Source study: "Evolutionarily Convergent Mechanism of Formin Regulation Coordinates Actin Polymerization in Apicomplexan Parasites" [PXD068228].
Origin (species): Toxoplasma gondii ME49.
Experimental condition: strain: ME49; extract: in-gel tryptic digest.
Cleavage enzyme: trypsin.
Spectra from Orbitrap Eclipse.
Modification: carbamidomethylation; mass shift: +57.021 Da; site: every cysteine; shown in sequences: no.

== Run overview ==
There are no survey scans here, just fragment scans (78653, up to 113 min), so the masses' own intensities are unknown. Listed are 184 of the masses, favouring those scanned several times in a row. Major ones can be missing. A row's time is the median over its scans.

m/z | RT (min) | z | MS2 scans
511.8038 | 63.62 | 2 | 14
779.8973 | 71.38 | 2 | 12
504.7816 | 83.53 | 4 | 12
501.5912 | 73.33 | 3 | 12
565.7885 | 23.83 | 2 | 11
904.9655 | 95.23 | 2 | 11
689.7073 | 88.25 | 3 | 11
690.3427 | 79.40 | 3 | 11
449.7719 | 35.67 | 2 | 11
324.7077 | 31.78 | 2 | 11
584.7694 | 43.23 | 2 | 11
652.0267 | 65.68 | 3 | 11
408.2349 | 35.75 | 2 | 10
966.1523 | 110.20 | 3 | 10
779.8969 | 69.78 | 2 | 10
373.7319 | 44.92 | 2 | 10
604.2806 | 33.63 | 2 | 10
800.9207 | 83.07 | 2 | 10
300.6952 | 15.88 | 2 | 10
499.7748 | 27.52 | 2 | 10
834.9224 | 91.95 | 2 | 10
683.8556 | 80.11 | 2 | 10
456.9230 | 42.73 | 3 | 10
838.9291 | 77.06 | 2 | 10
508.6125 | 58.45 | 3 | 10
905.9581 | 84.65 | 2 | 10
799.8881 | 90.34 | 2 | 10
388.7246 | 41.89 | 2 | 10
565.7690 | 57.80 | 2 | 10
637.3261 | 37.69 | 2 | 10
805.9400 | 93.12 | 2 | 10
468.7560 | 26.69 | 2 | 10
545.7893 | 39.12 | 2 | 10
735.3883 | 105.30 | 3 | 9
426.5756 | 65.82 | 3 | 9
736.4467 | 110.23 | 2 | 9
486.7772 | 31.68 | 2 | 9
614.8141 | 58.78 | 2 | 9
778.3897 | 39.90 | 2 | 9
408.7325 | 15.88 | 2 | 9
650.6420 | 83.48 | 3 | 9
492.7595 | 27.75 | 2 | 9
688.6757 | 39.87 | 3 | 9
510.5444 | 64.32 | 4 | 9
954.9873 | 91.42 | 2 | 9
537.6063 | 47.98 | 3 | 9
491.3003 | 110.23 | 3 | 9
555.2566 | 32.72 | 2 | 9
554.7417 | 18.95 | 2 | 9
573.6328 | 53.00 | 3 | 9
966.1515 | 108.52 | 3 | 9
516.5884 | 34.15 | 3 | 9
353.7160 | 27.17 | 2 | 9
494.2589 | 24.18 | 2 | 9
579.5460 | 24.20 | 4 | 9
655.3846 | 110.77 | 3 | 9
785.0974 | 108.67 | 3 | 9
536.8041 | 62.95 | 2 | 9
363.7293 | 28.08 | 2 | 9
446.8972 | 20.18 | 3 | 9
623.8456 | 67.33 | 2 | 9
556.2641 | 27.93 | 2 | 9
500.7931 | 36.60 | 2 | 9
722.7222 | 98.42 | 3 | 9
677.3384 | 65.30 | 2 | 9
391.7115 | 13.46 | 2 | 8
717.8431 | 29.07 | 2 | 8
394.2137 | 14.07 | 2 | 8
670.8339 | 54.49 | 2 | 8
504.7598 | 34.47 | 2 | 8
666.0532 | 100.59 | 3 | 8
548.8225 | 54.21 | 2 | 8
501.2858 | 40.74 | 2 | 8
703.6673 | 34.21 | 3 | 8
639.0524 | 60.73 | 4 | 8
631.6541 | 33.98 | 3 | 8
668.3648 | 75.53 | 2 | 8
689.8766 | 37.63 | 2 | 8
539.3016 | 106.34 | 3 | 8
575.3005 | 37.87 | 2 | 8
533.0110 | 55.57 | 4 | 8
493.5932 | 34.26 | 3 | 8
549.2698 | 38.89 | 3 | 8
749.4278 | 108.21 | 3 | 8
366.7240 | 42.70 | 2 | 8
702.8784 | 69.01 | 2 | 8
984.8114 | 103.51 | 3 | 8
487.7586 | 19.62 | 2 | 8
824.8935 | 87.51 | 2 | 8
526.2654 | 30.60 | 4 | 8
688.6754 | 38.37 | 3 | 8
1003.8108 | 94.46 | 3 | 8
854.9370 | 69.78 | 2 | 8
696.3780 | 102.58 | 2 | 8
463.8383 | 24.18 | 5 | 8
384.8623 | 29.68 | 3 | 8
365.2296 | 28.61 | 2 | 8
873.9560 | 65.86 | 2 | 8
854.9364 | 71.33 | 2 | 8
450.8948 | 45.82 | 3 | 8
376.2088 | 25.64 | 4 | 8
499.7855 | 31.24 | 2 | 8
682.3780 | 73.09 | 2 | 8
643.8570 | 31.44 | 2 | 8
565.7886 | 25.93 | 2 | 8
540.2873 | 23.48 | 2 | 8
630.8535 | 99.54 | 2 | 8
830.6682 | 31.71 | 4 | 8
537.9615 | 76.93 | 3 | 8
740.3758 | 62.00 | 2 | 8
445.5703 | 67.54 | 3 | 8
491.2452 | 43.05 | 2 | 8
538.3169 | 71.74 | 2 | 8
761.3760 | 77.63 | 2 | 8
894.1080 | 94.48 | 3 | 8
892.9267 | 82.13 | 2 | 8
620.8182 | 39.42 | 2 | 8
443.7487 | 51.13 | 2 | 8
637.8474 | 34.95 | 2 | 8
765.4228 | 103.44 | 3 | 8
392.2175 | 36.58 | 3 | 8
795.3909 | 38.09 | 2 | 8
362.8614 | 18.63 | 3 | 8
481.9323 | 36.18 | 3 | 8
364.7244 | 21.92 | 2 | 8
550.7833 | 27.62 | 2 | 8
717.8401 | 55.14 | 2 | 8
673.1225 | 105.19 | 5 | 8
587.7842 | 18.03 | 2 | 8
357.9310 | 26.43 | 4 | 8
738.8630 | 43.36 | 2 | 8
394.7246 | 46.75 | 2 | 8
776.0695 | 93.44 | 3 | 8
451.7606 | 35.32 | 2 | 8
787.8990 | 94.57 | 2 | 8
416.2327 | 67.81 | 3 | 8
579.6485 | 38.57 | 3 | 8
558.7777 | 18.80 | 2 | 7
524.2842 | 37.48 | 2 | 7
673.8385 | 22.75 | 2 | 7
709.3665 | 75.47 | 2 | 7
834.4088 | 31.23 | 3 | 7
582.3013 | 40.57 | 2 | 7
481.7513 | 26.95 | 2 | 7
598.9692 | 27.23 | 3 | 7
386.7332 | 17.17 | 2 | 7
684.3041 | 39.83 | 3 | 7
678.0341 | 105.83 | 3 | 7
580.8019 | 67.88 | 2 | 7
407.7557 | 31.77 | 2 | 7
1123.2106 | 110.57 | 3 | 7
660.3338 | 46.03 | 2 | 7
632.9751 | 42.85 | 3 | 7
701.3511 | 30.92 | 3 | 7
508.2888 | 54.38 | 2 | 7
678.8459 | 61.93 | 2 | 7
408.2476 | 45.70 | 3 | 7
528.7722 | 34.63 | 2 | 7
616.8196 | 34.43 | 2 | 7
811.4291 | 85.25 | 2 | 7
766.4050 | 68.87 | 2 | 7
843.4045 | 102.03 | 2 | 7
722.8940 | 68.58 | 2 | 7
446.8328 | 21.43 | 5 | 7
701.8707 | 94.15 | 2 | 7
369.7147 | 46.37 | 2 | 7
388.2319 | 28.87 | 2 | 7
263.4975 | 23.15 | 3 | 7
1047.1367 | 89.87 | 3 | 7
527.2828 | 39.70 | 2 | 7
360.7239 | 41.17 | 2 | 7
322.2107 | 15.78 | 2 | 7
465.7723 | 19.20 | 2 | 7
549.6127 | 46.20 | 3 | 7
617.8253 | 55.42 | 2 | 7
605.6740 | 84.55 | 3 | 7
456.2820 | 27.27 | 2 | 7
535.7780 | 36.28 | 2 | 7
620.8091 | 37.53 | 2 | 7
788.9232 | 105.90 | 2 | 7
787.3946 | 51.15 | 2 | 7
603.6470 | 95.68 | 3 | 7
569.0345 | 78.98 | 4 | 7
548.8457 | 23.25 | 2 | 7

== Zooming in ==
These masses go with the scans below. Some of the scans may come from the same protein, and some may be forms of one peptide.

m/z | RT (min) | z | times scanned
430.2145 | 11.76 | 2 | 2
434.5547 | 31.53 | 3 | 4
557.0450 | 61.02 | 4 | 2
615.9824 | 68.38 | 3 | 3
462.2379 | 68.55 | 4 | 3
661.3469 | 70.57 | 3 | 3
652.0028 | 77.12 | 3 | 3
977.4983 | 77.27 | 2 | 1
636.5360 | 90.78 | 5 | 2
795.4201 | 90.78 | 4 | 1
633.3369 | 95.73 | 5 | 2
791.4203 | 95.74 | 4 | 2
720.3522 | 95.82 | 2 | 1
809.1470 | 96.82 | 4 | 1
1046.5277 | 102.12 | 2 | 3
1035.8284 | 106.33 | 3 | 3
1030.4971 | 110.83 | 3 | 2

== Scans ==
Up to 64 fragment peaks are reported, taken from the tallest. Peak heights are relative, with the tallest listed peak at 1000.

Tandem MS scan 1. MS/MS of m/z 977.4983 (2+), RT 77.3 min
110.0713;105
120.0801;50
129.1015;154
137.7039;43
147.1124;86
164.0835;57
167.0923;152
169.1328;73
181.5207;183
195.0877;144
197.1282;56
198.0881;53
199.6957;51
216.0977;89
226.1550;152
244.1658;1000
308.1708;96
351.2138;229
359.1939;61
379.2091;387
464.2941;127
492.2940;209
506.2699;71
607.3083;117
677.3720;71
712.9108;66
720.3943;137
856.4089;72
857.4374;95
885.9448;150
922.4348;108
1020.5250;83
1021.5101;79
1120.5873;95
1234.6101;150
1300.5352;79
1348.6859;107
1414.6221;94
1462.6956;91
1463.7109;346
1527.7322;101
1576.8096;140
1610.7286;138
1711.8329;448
What each peak is: {"y1 +K": 147.11, "y2 +P": 244.17, "y3 +D": 359.19, "y4 +F": 506.27, "y5 +T": 607.31, "y6 +I": 720.39, "y13": 1462.70, "b4": 379.21, "b5 +I": 492.29, "b7 +GQ": 677.37, "b10 +EDV": 1020.53, "b12 +VD": 1234.61, "y1-H2O": 129.10, "y2-H2O": 226.16, "a4": 351.21, "GH-CO internal": 167.09, "GH internal": 195.09, "IGH internal": 308.17, "imm. H": 110.07, "imm. F": 120.08}
Interpretation: AIGHIGQEDVVDITFDPK [99%]

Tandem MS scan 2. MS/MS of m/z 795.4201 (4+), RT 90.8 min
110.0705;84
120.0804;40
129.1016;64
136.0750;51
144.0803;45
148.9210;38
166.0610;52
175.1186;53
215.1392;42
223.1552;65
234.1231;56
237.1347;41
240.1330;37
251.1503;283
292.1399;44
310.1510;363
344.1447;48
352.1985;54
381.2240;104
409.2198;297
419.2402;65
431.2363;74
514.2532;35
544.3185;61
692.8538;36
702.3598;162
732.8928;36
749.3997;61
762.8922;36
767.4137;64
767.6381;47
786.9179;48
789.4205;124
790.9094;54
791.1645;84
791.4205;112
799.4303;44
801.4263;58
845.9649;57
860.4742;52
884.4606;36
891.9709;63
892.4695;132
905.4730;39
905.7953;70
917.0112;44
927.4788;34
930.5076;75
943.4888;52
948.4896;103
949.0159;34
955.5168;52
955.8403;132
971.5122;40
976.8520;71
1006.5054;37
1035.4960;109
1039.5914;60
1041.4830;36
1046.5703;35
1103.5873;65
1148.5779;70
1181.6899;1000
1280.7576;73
What each peak is: {"y1 +R": 175.12, "y4 +AAN": 431.24, "y5 +L": 544.32, "y9": 1046.57, "y10 +G": 1103.59, "y13²⁺ +GSH": 692.85, "y14²⁺ +L": 749.40, "y16²⁺ +WV": 891.97, "y24³⁺": 905.47, "y26³⁺ +TL": 976.85, "b2 +LH": 251.15, "b3 +T": 352.20, "y10-CH4SO": 1039.59, "a2": 223.16, "precursor-H2O⁴⁺": 790.91, "precursor-NH3⁴⁺": 791.16, "imm. H": 110.07, "imm. F": 120.08, "precursor-NH3⁴⁺ 13C": 791.42, "y16²⁺ 13C": 892.47}
Interpretation: LHTLAFDENNKLWVLGSHGELM(ox)LLAANR [90%]

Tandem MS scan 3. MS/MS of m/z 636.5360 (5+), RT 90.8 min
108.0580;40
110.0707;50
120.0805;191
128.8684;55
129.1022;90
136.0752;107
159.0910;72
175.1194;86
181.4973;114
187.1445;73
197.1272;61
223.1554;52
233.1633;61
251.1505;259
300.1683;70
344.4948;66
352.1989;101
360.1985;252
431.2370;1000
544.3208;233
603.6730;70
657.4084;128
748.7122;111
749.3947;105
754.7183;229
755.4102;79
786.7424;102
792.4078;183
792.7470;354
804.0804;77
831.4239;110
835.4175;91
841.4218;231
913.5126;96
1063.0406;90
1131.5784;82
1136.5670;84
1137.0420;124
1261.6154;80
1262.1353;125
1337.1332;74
Same neutral mass as scan 2, at another charge and at about the same time. Recurring here: that scan's b2, b3, y1, y4, y5 and y14²⁺.
What each peak is: {"y1 +R": 175.12, "y3 +AN": 360.20, "y4 +A": 431.24, "y5 +L": 544.32, "y6 +L": 657.41, "y14²⁺": 749.39, "b2 +LH": 251.15, "b3 +T": 352.20, "b20²⁺": 1131.58, "b20³⁺": 754.72, "b21³⁺ +L": 792.41, "b22²⁺ +M(ox)": 1261.62, "a2": 223.16, "LW internal": 300.17, "imm. H": 110.07, "imm. F": 120.08, "imm. W": 159.09, "b21³⁺ 13C": 792.75}
Interpretation: LHTLAFDENNKLWVLGSHGELM(ox)LLAANR [90%]

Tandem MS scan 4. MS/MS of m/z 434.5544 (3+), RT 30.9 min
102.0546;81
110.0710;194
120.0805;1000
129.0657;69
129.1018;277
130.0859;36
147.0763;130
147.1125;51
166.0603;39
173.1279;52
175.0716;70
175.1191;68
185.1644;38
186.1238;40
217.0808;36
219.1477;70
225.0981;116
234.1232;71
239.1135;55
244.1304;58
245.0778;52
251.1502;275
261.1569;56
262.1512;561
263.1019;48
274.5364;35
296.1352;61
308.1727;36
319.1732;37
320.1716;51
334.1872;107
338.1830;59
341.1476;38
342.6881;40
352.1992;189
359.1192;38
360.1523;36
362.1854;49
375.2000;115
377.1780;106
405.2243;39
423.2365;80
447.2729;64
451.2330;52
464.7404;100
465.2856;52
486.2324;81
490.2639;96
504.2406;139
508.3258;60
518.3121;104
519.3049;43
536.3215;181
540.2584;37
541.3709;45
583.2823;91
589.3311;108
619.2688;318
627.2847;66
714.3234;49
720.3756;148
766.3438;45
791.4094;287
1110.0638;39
What each peak is: {"y1 +K": 147.11, "y2 +N": 261.16, "y3 +N": 375.20, "y4 +E": 504.24, "y5 +D": 619.27, "y6 +F": 766.34, "b2 +LH": 251.15, "b3 +T": 352.20, "b4 +L": 465.29, "b5 +A": 536.32, "y1-H2O": 129.10, "y1-NH3": 130.09, "y2-NH3": 244.13, "y4-H2O": 486.23, "b3-H2O": 334.19, "b4-H2O": 447.27, "b5-H2O": 518.31, "a5": 508.33, "DE-CO internal": 217.08, "HT internal": 239.11, "DE internal": 245.08, "FD internal": 263.10, "DEN internal": 359.12, "HTLA internal": 423.24, "imm. E": 102.05, "imm. H": 110.07, "imm. F": 120.08}
Interpretation: LHTLAFDENNK [99%]

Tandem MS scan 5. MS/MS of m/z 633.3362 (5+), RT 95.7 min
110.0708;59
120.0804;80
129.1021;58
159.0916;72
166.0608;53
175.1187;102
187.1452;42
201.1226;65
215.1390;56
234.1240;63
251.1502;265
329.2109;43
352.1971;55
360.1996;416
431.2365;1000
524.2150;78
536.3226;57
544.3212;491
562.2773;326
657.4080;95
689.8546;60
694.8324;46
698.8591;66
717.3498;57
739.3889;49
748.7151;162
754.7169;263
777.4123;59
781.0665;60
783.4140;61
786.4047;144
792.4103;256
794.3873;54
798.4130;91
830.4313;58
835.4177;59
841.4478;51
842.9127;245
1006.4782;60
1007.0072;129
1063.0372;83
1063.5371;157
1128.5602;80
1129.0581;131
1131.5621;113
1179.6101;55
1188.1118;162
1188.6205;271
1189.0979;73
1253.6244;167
Relative to scan 3, the neutral mass is about 16.00 Da lighter. Shared peaks include that scan's b20²⁺, b20³⁺, b21³⁺, y1, y3, y4, y5 and y6. Shifted by that mass, divided by the ion's charge: scan 3's b22²⁺ to 1253.62.
What each peak is: {"y1 +R": 175.12, "y3 +AN": 360.20, "y4 +A": 431.24, "y5 +L": 544.32, "y6 +L": 657.41, "y6²⁺": 329.21, "b2 +LH": 251.15, "b3 +T": 352.20, "b5 +LA": 536.32, "b7 +FD": 798.41, "b12²⁺": 698.86, "b14²⁺ +WV": 841.45, "b20²⁺": 1131.56, "b20³⁺": 754.72, "b21²⁺ +L": 1188.11, "b21³⁺": 792.41, "b22²⁺ +M": 1253.62, "b12-H2O²⁺": 689.85, "b21-NH3²⁺": 1179.61, "TL-CO internal": 187.15, "TL internal": 215.14, "imm. H": 110.07, "imm. F": 120.08, "imm. W": 159.09, "b21²⁺ 13C": 1188.62}
Interpretation: LHTLAFDENNKLWVLGSHGELMLLAANR [90%]

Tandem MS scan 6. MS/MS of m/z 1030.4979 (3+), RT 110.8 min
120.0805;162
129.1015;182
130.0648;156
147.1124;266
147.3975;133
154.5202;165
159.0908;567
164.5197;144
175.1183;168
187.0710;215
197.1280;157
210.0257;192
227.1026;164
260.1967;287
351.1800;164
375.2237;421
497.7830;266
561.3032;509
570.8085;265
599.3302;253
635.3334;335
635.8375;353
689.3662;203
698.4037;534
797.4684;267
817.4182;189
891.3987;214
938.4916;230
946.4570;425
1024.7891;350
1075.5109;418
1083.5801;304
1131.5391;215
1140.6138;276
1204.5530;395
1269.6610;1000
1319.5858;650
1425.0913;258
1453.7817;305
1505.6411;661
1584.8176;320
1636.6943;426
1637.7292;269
What each peak is: {"y1 +K": 147.11, "y2 +L": 260.20, "y3 +D": 375.22, "y4 +W": 561.30, "y5 +Q": 689.37, "y6 +Q": 817.42, "y7 +E": 946.46, "y8 +E": 1075.51, "y9 +E": 1204.55, "y10 +D": 1319.59, "y11 +W": 1505.64, "y12 +M": 1636.69, "b5": 599.33, "b6 +V": 698.40, "b7 +V": 797.47, "b10 +NTA": 1083.58, "b11 +G": 1140.61, "b11²⁺": 570.81, "b12 +E": 1269.66, "b12²⁺": 635.33, "b14 +IA": 1453.78, "b15 +M": 1584.82, "y1-H2O": 129.10, "b9-H2O²⁺": 497.78, "GE internal": 187.07, "imm. W": 159.09, "b12²⁺ 13C": 635.84}
Interpretation: KGNLWVVNTAGEIAMWDEEEQQWDLK [99%]

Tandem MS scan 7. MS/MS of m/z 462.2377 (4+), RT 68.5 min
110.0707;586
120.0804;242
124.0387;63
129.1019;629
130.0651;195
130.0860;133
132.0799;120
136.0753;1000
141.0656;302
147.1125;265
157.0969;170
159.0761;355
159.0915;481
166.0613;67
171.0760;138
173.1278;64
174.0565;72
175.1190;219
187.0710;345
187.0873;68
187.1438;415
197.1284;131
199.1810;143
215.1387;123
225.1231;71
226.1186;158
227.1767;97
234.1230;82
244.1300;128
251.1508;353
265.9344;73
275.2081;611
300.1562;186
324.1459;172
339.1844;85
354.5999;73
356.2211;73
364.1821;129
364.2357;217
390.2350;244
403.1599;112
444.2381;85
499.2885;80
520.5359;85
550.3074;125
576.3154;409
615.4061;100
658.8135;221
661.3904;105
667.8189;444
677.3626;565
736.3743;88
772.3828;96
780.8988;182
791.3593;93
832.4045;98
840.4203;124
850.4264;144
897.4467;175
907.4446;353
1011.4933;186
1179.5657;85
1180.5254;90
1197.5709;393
What each peak is: {"y1 +K": 147.11, "y2 +K": 275.21, "y3 +D": 390.24, "y4 +W": 576.32, "y5 +T": 677.36, "y5²⁺": 339.18, "y6 +Y": 840.42, "y7 +G": 897.45, "y8 +N": 1011.49, "y9 +W": 1197.57, "y10²⁺ +H": 667.82, "y12²⁺ +LL": 780.90, "b2 +VG": 157.10, "y1-NH3": 130.09, "y9-H2O": 1179.57, "y10-H2O²⁺": 658.81, "y12-NH3²⁺": 772.38, "a2": 129.10, "GE-CO internal": 159.08, "GE internal": 187.07, "LL-CO internal": 199.18, "LL internal": 227.18, "DK internal": 244.13, "LH internal": 251.15, "GEL internal": 300.16, "HW internal": 324.15, "ELL internal": 356.22, "LLH internal": 364.24, "TWD internal": 403.16, "imm. H": 110.07, "imm. Y": 136.08, "imm. W": 159.09}
Interpretation: VGELLHWNGYTWDKK [99%]

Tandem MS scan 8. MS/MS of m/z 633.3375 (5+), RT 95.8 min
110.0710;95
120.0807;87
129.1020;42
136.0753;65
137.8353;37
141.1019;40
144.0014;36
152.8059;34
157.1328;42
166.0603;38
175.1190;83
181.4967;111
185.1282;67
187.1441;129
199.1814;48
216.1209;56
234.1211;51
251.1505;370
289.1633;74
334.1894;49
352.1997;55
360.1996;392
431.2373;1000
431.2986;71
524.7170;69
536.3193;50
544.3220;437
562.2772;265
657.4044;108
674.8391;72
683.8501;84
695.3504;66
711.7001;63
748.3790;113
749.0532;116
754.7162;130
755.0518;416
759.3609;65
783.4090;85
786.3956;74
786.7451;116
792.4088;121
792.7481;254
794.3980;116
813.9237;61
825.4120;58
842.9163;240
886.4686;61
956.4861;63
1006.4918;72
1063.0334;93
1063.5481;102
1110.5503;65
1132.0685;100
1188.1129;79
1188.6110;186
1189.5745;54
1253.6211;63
The same precursor as scan 5 and at about the same time. The peaks in common include scan 5's b21²⁺, b21³⁺, b22²⁺, y1, y3, y4, y5 and y6.
What each peak is: {"y1 +R": 175.12, "y2 +N": 289.16, "y3 +A": 360.20, "y4 +A": 431.24, "y4²⁺": 216.12, "y5 +L": 544.32, "y6 +L": 657.40, "b2 +LH": 251.15, "b3 +T": 352.20, "b5 +LA": 536.32, "b19³⁺": 711.70, "b20³⁺ +E": 754.72, "b21²⁺ +L": 1188.11, "b21³⁺": 792.41, "b22²⁺ +M": 1253.62, "b3-H2O": 334.19, "LA-CO internal": 157.13, "LA internal": 185.13, "imm. H": 110.07, "imm. F": 120.08, "b21³⁺ 13C": 792.75, "b21²⁺ 13C": 1188.61}
Interpretation: LHTLAFDENNKLWVLGSHGELMLLAANR [90%]

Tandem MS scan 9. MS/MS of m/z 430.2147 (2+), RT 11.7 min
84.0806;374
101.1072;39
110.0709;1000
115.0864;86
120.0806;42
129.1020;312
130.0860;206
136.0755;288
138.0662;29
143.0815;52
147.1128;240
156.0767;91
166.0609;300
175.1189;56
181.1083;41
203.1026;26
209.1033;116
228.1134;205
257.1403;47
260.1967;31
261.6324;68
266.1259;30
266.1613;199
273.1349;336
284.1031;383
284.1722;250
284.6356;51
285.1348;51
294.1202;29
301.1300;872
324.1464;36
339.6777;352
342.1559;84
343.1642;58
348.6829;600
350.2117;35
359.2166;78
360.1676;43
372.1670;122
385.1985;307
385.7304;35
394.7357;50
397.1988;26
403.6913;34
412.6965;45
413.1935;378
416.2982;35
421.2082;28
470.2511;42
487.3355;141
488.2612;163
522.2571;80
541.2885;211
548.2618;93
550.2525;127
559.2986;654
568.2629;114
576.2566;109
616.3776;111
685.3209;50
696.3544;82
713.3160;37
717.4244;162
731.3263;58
What each peak is: {"y1 +K": 147.11, "y2 +H": 284.17, "y4 +GF": 488.26, "y5 +A": 559.30, "y6 +H": 696.35, "y6²⁺": 348.68, "b2 +YH": 301.13, "b3 +A": 372.17, "b5 +GF": 576.26, "b6 +H": 713.32, "y1-H2O": 129.10, "y1-NH3": 130.09, "y2-H2O": 266.16, "y4-H2O": 470.25, "a2": 273.13, "a5": 548.26, "a6": 685.32, "precursor-H2O²⁺": 421.21, "HA-CO internal": 181.11, "HA internal": 209.10, "FH-CO internal": 257.14, "HAG internal": 266.13, "FH internal": 285.13, "GFH internal": 342.16, "HAGF internal": 413.19, "imm. K-NH3": 84.08, "imm. K": 101.11, "imm. H": 110.07, "imm. F": 120.08, "imm. Y": 136.08}
Interpretation: YHAGFHK [99%]

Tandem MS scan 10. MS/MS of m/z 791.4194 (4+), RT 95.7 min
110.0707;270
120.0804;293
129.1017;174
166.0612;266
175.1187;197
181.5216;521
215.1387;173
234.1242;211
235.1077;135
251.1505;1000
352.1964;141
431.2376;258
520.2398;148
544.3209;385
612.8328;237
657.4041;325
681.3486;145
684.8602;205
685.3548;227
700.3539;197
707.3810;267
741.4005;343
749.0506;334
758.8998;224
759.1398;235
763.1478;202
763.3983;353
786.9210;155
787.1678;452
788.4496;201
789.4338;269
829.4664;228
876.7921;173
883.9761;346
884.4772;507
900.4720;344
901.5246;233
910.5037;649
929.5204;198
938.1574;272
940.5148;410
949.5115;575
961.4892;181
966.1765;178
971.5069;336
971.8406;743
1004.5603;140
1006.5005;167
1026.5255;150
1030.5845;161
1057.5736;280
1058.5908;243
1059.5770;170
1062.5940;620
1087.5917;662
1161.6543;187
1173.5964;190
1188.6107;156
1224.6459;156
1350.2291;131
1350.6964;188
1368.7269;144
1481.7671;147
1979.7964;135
The same neutral mass as scan 8, at another charge and at about the same time. Shared peaks include that scan's b2, b3, y1, y4, y5 and y6.
What each peak is: {"y1 +R": 175.12, "y4 +AAN": 431.24, "y5 +L": 544.32, "y6 +L": 657.40, "y7 +M": 788.45, "y8 +L": 901.52, "y9 +E": 1030.58, "y10 +G": 1087.59, "y11 +H": 1224.65, "y11²⁺": 612.83, "y13 +GS": 1368.73, "y13²⁺": 684.86, "y14 +L": 1481.77, "y14²⁺": 741.40, "y16²⁺ +WV": 883.98, "y17²⁺ +L": 940.51, "y18²⁺ +K": 1004.56, "y26³⁺": 971.51, "y27⁴⁺ +H": 763.15, "b2 +LH": 251.15, "b3 +T": 352.20, "y13-H2O": 1350.70, "b17-NH3²⁺": 961.49, "precursor-H2O⁴⁺": 786.92, "precursor-NH3⁴⁺": 787.17, "TL internal": 215.14, "imm. H": 110.07, "imm. F": 120.08, "y27⁴⁺ 13C": 763.40, "y16²⁺ 13C": 884.48, "y26³⁺ 13C": 971.84}
Interpretation: LHTLAFDENNKLWVLGSHGELMLLAANR [99%]

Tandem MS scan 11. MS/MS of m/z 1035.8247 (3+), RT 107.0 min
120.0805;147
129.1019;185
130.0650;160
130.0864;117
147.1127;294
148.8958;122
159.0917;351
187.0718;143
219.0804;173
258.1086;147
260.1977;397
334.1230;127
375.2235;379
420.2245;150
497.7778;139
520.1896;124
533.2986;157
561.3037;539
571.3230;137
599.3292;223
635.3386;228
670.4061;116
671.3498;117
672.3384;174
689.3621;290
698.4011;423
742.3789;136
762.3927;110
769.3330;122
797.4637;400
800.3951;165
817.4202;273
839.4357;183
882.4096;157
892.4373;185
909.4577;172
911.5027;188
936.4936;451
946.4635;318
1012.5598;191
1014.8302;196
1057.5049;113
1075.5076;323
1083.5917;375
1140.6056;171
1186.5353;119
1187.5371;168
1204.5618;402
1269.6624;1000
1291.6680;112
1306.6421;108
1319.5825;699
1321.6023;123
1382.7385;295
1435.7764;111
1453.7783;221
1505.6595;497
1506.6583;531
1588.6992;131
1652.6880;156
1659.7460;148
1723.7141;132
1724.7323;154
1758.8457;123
Against scan 6, this peptide measures about 15.98 Da heavier. Shared peaks include that scan's y4, y5, y6, y7, y8, y9, y10 and y11. Shifted by that mass: scan 6's y12 to 1652.69.
What each peak is: {"y1 +K": 147.11, "y2 +L": 260.20, "y3 +D": 375.22, "y4 +W": 561.30, "y5 +Q": 689.36, "y6 +Q": 817.42, "y7 +E": 946.46, "y8 +E": 1075.51, "y9 +E": 1204.56, "y10 +D": 1319.58, "y11 +W": 1505.66, "y12 +M(ox)": 1652.69, "y13 +A": 1723.71, "b5": 599.33, "b6 +V": 698.40, "b7 +V": 797.46, "b8 +N": 911.50, "b9 +T": 1012.56, "b10 +A": 1083.59, "b11 +G": 1140.61, "b12 +E": 1269.66, "b12²⁺": 635.34, "b13 +I": 1382.74, "b14 +A": 1453.78, "y1-H2O": 129.10, "y1-NH3": 130.09, "y5-H2O": 671.35, "y5-NH3": 672.34, "y6-NH3": 800.40, "y8-H2O": 1057.50, "y9-H2O": 1186.54, "y9-NH3": 1187.54, "y12-CH4SO": 1588.70, "b9-H2O²⁺": 497.78, "b10-H2O²⁺": 533.30, "b14-H2O": 1435.78, "a6": 670.41, "GE internal": 187.07, "AM(ox) internal": 219.08, "EQ internal": 258.11, "M(ox)W internal": 334.12, "AM(ox)WD internal": 520.19, "imm. W": 159.09, "y11 13C": 1506.66}
Interpretation: KGNLWVVNTAGEIAM(ox)WDEEEQQWDLK [99%]

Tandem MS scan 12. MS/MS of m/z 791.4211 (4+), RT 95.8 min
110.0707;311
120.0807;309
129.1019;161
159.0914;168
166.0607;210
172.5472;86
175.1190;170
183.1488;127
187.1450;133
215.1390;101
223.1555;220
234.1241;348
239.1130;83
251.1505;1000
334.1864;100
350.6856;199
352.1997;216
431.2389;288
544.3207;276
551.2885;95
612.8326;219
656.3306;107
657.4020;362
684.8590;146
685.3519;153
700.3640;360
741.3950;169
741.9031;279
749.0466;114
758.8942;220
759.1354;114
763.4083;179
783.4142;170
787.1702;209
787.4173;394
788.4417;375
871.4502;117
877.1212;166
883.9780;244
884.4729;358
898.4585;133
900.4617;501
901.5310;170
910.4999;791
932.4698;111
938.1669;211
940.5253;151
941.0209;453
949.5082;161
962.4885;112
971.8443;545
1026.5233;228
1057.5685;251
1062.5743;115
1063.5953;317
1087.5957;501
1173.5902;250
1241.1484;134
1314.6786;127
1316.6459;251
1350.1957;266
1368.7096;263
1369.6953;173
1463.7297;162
Same neutral mass as scan 8, at another charge and at about the same time. Recurring here: scan 8's b2, b3, y1, y4, y5 and y6.
What each peak is: {"y1 +R": 175.12, "y4 +AAN": 431.24, "y5 +L": 544.32, "y6 +L": 657.40, "y7 +M": 788.44, "y8 +L": 901.53, "y10 +GE": 1087.60, "y11²⁺ +H": 612.83, "y13 +GS": 1368.71, "y13²⁺": 684.86, "y14²⁺ +L": 741.40, "y16²⁺ +WV": 883.98, "y17²⁺ +L": 940.53, "b2 +LH": 251.15, "b3 +T": 352.20, "b3-H2O": 334.19, "a2": 223.16, "precursor-NH3⁴⁺": 787.17, "imm. H": 110.07, "imm. F": 120.08, "imm. W": 159.09, "y14²⁺ 13C": 741.90, "precursor-NH3⁴⁺ 13C": 787.42, "y16²⁺ 13C": 884.47}
Interpretation: LHTLAFDENNKLWVLGSHGELMLLAANR [99%]

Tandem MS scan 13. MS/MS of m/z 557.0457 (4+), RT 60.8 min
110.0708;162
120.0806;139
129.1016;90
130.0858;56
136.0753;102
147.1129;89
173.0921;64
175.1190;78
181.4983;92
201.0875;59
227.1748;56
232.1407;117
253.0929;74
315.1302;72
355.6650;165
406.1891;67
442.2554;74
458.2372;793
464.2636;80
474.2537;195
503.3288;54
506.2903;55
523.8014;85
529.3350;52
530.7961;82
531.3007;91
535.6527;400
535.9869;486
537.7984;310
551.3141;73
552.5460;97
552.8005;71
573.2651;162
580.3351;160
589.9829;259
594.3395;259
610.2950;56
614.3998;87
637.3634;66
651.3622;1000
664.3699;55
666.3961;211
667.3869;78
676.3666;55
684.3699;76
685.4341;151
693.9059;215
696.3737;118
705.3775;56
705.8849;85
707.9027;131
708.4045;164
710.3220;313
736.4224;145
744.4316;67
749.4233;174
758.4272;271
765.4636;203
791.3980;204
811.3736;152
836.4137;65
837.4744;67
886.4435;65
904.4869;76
What each peak is: {"y1 +R": 175.12, "y2 +G": 232.14, "y4 +PE": 458.24, "y5 +D": 573.27, "y6 +H": 710.32, "y6²⁺": 355.67, "y7 +T": 811.37, "y7²⁺": 406.19, "b8²⁺": 464.26, "b9²⁺ +F": 537.80, "b11²⁺ +IN": 651.36, "b12²⁺ +I": 707.90, "b13²⁺ +T": 758.43, "b15³⁺ +HD": 589.98, "b13-H2O²⁺": 749.42, "precursor-H2O⁴⁺": 552.55, "HD internal": 253.09, "imm. H": 110.07, "imm. F": 120.08, "precursor-H2O⁴⁺ 13C": 552.80, "b12²⁺ 13C": 708.40}
Interpretation: SRRPPSVFFINITHDPEGR [99%]

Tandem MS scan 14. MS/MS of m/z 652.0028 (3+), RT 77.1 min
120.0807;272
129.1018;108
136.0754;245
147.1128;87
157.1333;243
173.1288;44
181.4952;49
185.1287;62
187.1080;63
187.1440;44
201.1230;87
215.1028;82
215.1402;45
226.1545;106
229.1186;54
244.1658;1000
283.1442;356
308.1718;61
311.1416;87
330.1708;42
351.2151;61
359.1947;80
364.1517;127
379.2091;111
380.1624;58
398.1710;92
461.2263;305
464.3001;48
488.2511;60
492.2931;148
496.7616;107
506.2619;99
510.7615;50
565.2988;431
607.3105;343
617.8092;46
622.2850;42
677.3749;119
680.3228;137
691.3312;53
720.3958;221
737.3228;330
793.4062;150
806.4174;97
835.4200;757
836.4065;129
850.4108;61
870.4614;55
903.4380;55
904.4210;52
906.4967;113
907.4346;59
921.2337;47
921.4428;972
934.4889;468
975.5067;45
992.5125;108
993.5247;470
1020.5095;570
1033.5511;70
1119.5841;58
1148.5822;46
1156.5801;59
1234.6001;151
Same neutral mass as scan 1, in a different charge state and at about the same time. Recurring here: scan 1's b10, b12, y1, y2, y3, y4, y5 and y6.
What each peak is: {"y1 +K": 147.11, "y2 +P": 244.17, "y3 +D": 359.19, "y4 +F": 506.26, "y5 +T": 607.31, "y6 +I": 720.40, "y7 +D": 835.42, "y8 +V": 934.49, "y9 +V": 1033.55, "y10 +D": 1148.58, "b2 +AI": 185.13, "b4 +GH": 379.21, "b5 +I": 492.29, "b7 +GQ": 677.37, "b8 +E": 806.42, "b9 +D": 921.44, "b9²⁺": 461.23, "b10 +V": 1020.51, "b10²⁺": 510.76, "b11 +V": 1119.58, "b12 +D": 1234.60, "b12²⁺": 617.81, "y1-H2O": 129.10, "y2-H2O": 226.15, "y4-H2O": 488.25, "b9-H2O": 903.44, "b9-NH3": 904.42, "a2": 157.13, "a4": 351.22, "a5": 464.30, "a10": 992.51, "DV-CO internal": 187.11, "IT-CO internal": 187.14, "DI-CO internal": 201.12, "DV internal": 215.10, "IT internal": 215.14, "DI internal": 229.12, "IGH internal": 308.17, "TFD internal": 364.15, "imm. F": 120.08}
Interpretation: AIGHIGQEDVVDITFDPK [99%]

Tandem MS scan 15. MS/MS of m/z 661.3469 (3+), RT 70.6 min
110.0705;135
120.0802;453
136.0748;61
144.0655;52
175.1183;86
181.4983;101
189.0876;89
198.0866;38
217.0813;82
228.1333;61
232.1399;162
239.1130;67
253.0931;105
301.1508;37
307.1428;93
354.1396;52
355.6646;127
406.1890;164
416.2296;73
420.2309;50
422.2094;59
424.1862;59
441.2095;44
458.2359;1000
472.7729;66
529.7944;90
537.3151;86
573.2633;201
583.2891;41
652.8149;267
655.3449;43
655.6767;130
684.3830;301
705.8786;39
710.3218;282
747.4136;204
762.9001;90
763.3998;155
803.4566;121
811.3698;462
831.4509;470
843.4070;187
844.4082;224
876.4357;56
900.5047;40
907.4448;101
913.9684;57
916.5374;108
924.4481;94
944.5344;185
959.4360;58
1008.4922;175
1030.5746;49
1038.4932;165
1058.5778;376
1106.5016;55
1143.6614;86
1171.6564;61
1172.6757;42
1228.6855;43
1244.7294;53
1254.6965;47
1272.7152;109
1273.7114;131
Against scan 13, the neutral mass is about 243.13 Da lighter. Shared peaks include scan 13's y1, y2, y4, y5, y6, y6²⁺, y7 and y7²⁺. Moved by the same mass, divided by the ion's charge: that scan's b9²⁺ to 416.23 (b7²⁺ here), b11²⁺ to 529.79 (b9²⁺ here).
What each peak is: {"y1 +R": 175.12, "y2 +G": 232.14, "y4 +PE": 458.24, "y5 +D": 573.26, "y6 +H": 710.32, "y6²⁺": 355.66, "y7 +T": 811.37, "y7²⁺": 406.19, "y8 +I": 924.45, "y9 +N": 1038.49, "b5": 537.32, "b6 +F": 684.38, "b7 +F": 831.45, "b7²⁺": 416.23, "b8 +I": 944.53, "b8²⁺": 472.77, "b9 +N": 1058.58, "b9²⁺": 529.79, "b10 +I": 1171.66, "b11 +T": 1272.72, "b13²⁺ +HD": 762.90, "y4-NH3": 441.21, "b4-H2O": 420.23, "b11-H2O": 1254.70, "a7": 803.46, "a8": 916.54, "a10": 1143.66, "precursor-H2O³⁺": 655.34, "precursor-NH3³⁺": 655.68, "IN internal": 228.13, "TH internal": 239.11, "HD internal": 253.09, "THD internal": 354.14, "imm. H": 110.07, "imm. F": 120.08, "b13²⁺ 13C": 763.40, "b11 13C": 1273.71}
Interpretation: RPPSVFFINITHDPEGR [99%]

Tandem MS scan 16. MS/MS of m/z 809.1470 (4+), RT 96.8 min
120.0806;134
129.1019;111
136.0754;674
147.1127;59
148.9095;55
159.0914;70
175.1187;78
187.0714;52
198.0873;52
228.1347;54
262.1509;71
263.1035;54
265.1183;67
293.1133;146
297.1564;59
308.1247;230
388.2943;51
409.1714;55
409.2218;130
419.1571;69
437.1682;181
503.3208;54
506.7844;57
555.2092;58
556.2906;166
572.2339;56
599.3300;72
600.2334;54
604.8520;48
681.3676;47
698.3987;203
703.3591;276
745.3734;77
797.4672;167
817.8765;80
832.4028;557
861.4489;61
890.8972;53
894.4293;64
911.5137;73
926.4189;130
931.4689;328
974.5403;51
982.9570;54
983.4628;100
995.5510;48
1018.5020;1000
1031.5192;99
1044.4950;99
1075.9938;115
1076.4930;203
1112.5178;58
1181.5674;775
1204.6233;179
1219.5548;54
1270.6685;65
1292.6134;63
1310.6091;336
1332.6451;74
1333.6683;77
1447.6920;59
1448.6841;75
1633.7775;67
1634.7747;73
Relative to scan 11, this peptide measures about 128.11 Da heavier. Shared peaks include that scan's b5, b6, b7, b8 and y1. Moved by the same mass: that scan's y2 to 388.29 (y3 here), y3 to 503.32 (y4 here), y9 to 1332.65 (y10 here), y10 to 1447.69 (y11 here), y11 to 1633.78 (y12 here).
What each peak is: {"y1 +K": 147.11, "y3 +LK": 388.29, "y4 +D": 503.32, "y10": 1332.65, "y11 +D": 1447.69, "y12 +W": 1633.78, "y13²⁺ +M(ox)": 890.90, "y14²⁺ +A": 926.42, "y15²⁺ +I": 982.96, "y17²⁺ +GE": 1075.99, "b5": 599.33, "b6 +V": 698.40, "b7 +V": 797.47, "b8 +N": 911.51, "b9²⁺ +T": 506.78, "y1-H2O": 129.10, "b6-NH3": 681.37, "imm. W": 159.09, "y15²⁺ 13C": 983.46, "y17²⁺ 13C": 1076.49, "y11 13C": 1448.68, "y12 13C": 1634.77}
Interpretation: KGNLWVVNTAGEIAM(ox)WDEEEQQWDLKK [99%]
Probable second peptide in the scan: SGYEYSVEFFFSR, charge 2, m/z 809.36; its peaks: y1 175.12, y2 262.15, b3 308.12, y3 409.22, b4 437.17, y4 556.29, b5 600.23, y5 703.36, y6 832.40, y7 931.47, y8 1018.50, y9 1181.57, y10 1310.61

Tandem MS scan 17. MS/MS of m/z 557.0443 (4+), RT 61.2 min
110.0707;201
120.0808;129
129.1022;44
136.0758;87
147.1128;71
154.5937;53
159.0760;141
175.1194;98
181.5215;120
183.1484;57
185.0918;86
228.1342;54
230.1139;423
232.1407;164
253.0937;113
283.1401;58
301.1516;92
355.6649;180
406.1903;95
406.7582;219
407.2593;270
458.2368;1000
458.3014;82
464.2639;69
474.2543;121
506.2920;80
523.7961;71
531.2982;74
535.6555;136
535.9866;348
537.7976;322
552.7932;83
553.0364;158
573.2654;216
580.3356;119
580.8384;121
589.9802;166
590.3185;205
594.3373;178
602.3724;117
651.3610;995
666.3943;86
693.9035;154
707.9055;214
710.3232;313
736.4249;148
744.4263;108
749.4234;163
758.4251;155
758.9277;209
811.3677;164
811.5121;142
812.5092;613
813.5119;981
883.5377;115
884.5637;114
Same precursor as scan 13 and at about the same time. Recurring here: that scan's y1, y2, y4, y5, y6, y6²⁺, y7 and y7²⁺.
What each peak is: {"y1 +R": 175.12, "y2 +G": 232.14, "y4 +PE": 458.24, "y5 +D": 573.27, "y6 +H": 710.32, "y6²⁺": 355.66, "y7 +T": 811.37, "y7²⁺": 406.19, "b8²⁺": 464.26, "b9²⁺ +F": 537.80, "b11²⁺ +IN": 651.36, "b12²⁺ +I": 707.91, "b13²⁺ +T": 758.43, "b15³⁺ +HD": 589.98, "b13-H2O²⁺": 749.42, "precursor-NH3⁴⁺": 552.79, "PS internal": 185.09, "IN internal": 228.13, "HD internal": 253.09, "imm. H": 110.07, "imm. F": 120.08, "b15³⁺ 13C": 590.32, "b13²⁺ 13C": 758.93}
Interpretation: SRRPPSVFFINITHDPEGR [99%]

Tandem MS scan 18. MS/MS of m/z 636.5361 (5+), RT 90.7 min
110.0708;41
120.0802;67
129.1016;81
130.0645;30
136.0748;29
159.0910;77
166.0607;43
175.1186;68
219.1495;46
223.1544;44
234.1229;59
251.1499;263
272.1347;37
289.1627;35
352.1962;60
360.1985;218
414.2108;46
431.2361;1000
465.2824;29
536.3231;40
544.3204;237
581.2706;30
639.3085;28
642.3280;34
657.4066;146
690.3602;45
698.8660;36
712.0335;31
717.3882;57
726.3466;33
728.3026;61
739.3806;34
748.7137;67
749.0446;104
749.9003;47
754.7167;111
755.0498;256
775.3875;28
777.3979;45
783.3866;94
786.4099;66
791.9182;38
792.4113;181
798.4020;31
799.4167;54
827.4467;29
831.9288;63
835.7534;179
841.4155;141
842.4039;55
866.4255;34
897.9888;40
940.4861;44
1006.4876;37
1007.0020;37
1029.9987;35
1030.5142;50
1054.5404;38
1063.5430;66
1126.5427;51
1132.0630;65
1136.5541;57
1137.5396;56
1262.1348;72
The same precursor as scan 3 and at about the same time. Shared peaks include that scan's b3, b20³⁺, b21³⁺, y1, y3, y4, y5 and y6.
What each peak is: {"y1 +R": 175.12, "y2 +N": 289.16, "y3 +A": 360.20, "y4 +A": 431.24, "y5 +L": 544.32, "y6 +L": 657.41, "b2 +LH": 251.15, "b3 +T": 352.20, "b4 +L": 465.28, "b5 +A": 536.32, "b7 +FD": 798.40, "b11²⁺": 642.33, "b12²⁺ +L": 698.87, "b13²⁺ +W": 791.92, "b15²⁺ +VL": 897.99, "b20³⁺": 754.72, "b21³⁺ +L": 792.41, "b22³⁺ +M(ox)": 841.42, "b25³⁺ +LLA": 940.49, "y2-NH3": 272.13, "y4-NH3": 414.21, "b10-H2O": 1137.54, "b12-NH3²⁺": 690.36, "b13-NH3²⁺": 783.39, "a2": 223.15, "imm. H": 110.07, "imm. F": 120.08, "imm. W": 159.09, "b20³⁺ 13C": 755.05}
Interpretation: LHTLAFDENNKLWVLGSHGELM(ox)LLAANR [99%]

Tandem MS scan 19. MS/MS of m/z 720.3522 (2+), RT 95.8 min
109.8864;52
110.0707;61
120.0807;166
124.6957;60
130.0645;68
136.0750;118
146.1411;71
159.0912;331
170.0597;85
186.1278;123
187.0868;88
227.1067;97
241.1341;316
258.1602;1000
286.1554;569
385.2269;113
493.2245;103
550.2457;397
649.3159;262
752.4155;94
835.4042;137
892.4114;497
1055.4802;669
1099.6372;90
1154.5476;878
What each peak is: {"y3 +CWK": 493.22, "y4 +G": 550.25, "y5 +V": 649.32, "y6 +W": 835.40, "y7 +G": 892.41, "y8 +Y": 1055.48, "y9 +V": 1154.55, "b2 +WV": 286.16, "b3 +V": 385.23, "a2": 258.16, "imm. Y": 136.08, "imm. W": 159.09}
Interpretation: WVVYGWVGCWK [99%]

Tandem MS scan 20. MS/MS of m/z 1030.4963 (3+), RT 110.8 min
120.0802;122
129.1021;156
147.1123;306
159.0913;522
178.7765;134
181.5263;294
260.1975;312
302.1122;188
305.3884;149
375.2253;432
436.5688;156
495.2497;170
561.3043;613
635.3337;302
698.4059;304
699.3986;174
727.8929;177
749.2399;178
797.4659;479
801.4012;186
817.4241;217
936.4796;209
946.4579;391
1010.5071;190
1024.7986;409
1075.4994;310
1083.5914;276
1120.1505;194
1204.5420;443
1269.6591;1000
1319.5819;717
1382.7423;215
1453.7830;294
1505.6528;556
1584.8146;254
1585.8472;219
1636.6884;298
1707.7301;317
Same precursor as scan 6 and at about the same time. Shared peaks include scan 6's y4, y6, y7, y8, y9, y10, y11 and y12.
What each peak is: {"y1 +K": 147.11, "y2 +L": 260.20, "y3 +D": 375.23, "y4 +W": 561.30, "y6 +QQ": 817.42, "y7 +E": 946.46, "y8 +E": 1075.50, "y9 +E": 1204.54, "y10 +D": 1319.58, "y11 +W": 1505.65, "y12 +M": 1636.69, "y13 +A": 1707.73, "b6": 698.41, "b7 +V": 797.47, "b10 +NTA": 1083.59, "b12 +GE": 1269.66, "b12²⁺": 635.33, "b13 +I": 1382.74, "b14 +A": 1453.78, "b15 +M": 1584.81, "y1-H2O": 129.10, "precursor-NH3³⁺": 1024.80, "WD internal": 302.11, "imm. W": 159.09}
Interpretation: KGNLWVVNTAGEIAMWDEEEQQWDLK [99%]

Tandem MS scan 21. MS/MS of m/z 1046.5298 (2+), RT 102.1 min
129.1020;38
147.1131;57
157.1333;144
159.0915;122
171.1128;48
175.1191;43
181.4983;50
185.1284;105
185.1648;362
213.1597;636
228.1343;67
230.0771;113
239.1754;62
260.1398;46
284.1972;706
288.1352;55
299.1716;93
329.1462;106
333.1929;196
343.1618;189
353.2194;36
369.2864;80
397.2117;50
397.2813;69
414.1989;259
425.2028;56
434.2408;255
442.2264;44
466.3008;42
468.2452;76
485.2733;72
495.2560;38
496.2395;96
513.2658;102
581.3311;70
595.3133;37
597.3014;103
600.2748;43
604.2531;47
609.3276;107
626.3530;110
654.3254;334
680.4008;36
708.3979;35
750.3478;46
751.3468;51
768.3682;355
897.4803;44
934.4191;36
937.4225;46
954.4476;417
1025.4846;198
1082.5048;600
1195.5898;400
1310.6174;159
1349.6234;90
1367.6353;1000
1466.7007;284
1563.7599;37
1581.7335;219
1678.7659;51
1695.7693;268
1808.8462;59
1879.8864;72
What each peak is: {"y1 +K": 147.11, "y2 +W": 333.19, "y3 +T": 434.24, "y4 +Y": 597.30, "y5 +G": 654.33, "y6 +N": 768.37, "y7 +W": 954.45, "y8 +A": 1025.48, "y9 +G": 1082.50, "y10 +L": 1195.59, "y11 +D": 1310.62, "y12 +G": 1367.64, "y13 +V": 1466.70, "y14 +D": 1581.73, "y15 +N": 1695.77, "y16 +L": 1808.85, "y17 +A": 1879.89, "b2 +LV": 213.16, "b3 +A": 284.20, "b4 +L": 397.28, "b6 +ND": 626.35, "y1-H2O": 129.10, "y6-NH3": 751.35, "y7-NH3": 937.42, "y12-H2O": 1349.62, "b6-NH3": 609.33, "b7-NH3": 708.40, "a2": 185.16, "a4": 369.29, "AL-CO internal": 157.13, "VA internal": 171.11, "AL internal": 185.13, "LN internal": 228.13, "ND internal": 230.08, "TW-CO internal": 260.14, "TW internal": 288.14, "ALN internal": 299.17, "NDV internal": 329.15, "LND internal": 343.16, "ALND internal": 414.20, "LNDV internal": 442.23, "imm. W": 159.09}
Interpretation: LVALNDVGDLGAWNGYTWK [99%]

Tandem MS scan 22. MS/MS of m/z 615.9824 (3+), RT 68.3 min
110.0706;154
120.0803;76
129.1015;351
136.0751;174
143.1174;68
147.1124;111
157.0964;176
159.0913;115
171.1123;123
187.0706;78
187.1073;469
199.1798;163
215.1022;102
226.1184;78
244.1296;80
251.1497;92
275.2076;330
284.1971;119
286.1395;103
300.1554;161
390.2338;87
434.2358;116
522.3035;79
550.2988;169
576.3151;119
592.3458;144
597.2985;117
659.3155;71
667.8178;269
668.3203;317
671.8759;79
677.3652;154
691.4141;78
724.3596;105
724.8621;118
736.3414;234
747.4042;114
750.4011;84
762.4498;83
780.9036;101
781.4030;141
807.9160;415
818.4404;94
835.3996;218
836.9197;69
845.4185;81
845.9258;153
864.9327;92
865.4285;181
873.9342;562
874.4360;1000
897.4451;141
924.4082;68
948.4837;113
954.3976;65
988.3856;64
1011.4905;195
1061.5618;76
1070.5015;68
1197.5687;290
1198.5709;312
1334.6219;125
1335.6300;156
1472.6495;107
The same neutral mass as scan 7, at another charge and at about the same time. Shared peaks include scan 7's y3, y4, y5, y7, y8, y9, y10²⁺ and y12²⁺.
What each peak is: {"y1 +K": 147.11, "y2 +K": 275.21, "y3 +D": 390.23, "y4 +W": 576.32, "y5 +T": 677.37, "y7 +GY": 897.45, "y8 +N": 1011.49, "y9 +W": 1197.57, "y10 +H": 1334.62, "y10²⁺": 667.82, "y11²⁺ +L": 724.36, "y12²⁺ +L": 780.90, "y13²⁺ +E": 845.42, "y14²⁺ +G": 873.93, "b2 +VG": 157.10, "b3 +E": 286.14, "y3-NH3²⁺": 187.11, "y14-H2O²⁺": 864.93, "y14-NH3²⁺": 865.43, "a2": 129.10, "GE internal": 187.07, "DK internal": 244.13, "LH internal": 251.15, "GEL internal": 300.16, "imm. H": 110.07, "imm. Y": 136.08, "imm. W": 159.09, "y10²⁺ 13C": 668.32, "y11²⁺ 13C": 724.86, "y12²⁺ 13C": 781.40, "y13²⁺ 13C": 845.93, "y14²⁺ 13C": 874.44, "y9 13C": 1198.57, "y10 13C": 1335.63}
Interpretation: VGELLHWNGYTWDKK [99%]

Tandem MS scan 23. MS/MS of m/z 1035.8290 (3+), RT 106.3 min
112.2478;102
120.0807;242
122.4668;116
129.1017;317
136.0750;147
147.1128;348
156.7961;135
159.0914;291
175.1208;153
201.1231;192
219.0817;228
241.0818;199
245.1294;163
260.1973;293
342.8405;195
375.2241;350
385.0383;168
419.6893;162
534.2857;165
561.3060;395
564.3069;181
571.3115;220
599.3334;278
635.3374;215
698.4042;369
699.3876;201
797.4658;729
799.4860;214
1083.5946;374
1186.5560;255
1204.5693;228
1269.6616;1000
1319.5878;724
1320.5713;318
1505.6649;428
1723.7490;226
The same precursor as scan 11. Shared peaks include scan 11's y1, y2, y3, y4, y9, y10, y11 and y13.
What each peak is: {"y1 +K": 147.11, "y2 +L": 260.20, "y3 +D": 375.22, "y4 +W": 561.31, "y9": 1204.57, "y10 +D": 1319.59, "y11 +W": 1505.66, "y13 +AM(ox)": 1723.75, "b5": 599.33, "b6 +V": 698.40, "b7 +V": 797.47, "b10 +NTA": 1083.59, "b12 +GE": 1269.66, "b12²⁺": 635.34, "y1-H2O": 129.10, "y9-H2O": 1186.56, "AM(ox) internal": 219.08, "imm. W": 159.09}
Interpretation: KGNLWVVNTAGEIAM(ox)WDEEEQQWDLK [99%]

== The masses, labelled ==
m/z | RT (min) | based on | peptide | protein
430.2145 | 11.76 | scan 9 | YHAGFHK | Uncharacterized protein (A0A125YLA3)
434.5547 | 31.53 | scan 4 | LHTLAFDENNK | Uncharacterized protein (A0A125YLA3)
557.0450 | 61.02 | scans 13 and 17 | SRRPPSVFFINITHDPEGR | Uncharacterized protein (A0A125YLA3)
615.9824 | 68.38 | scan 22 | VGELLHWNGYTWDKK | Uncharacterized protein (A0A125YLA3)
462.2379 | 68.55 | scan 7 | VGELLHWNGYTWDKK | Uncharacterized protein (A0A125YLA3)
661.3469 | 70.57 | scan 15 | RPPSVFFINITHDPEGR | Uncharacterized protein (A0A125YLA3)
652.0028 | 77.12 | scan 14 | AIGHIGQEDVVDITFDPK | Uncharacterized protein (A0A125YLA3)
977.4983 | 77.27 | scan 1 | AIGHIGQEDVVDITFDPK | Uncharacterized protein (A0A125YLA3)
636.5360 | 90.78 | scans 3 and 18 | LHTLAFDENNKLWVLGSHGELM(ox)LLAANR | Uncharacterized protein (A0A125YLA3)
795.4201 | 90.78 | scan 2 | LHTLAFDENNKLWVLGSHGELM(ox)LLAANR | Uncharacterized protein (A0A125YLA3)
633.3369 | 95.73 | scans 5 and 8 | LHTLAFDENNKLWVLGSHGELMLLAANR | Uncharacterized protein (A0A125YLA3)
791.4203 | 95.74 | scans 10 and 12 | LHTLAFDENNKLWVLGSHGELMLLAANR | Uncharacterized protein (A0A125YLA3)
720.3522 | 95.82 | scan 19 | WVVYGWVGCWK | Uncharacterized protein (A0A125YLA3)
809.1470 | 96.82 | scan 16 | KGNLWVVNTAGEIAM(ox)WDEEEQQWDLKK | Uncharacterized protein (A0A125YLA3)
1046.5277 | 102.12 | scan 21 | LVALNDVGDLGAWNGYTWK | Uncharacterized protein (A0A125YLA3)
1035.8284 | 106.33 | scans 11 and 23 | KGNLWVVNTAGEIAM(ox)WDEEEQQWDLK | Uncharacterized protein (A0A125YLA3)
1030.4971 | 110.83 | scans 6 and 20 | KGNLWVVNTAGEIAMWDEEEQQWDLK | Uncharacterized protein (A0A125YLA3)

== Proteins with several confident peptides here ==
- Scans 1, 2, 3, 4, 5, 6, 7, 8, 9, 10, 11, 12, 13, 14, 15, 16, 17, 18, 19, 20, 21, 22 and 23: 11 peptides of Uncharacterized protein (TGME49_232130, A0A125YLA3). These scans cover residues 218-255, 275-292, 302-323, 332-358 and 365-403 of its 446 residues.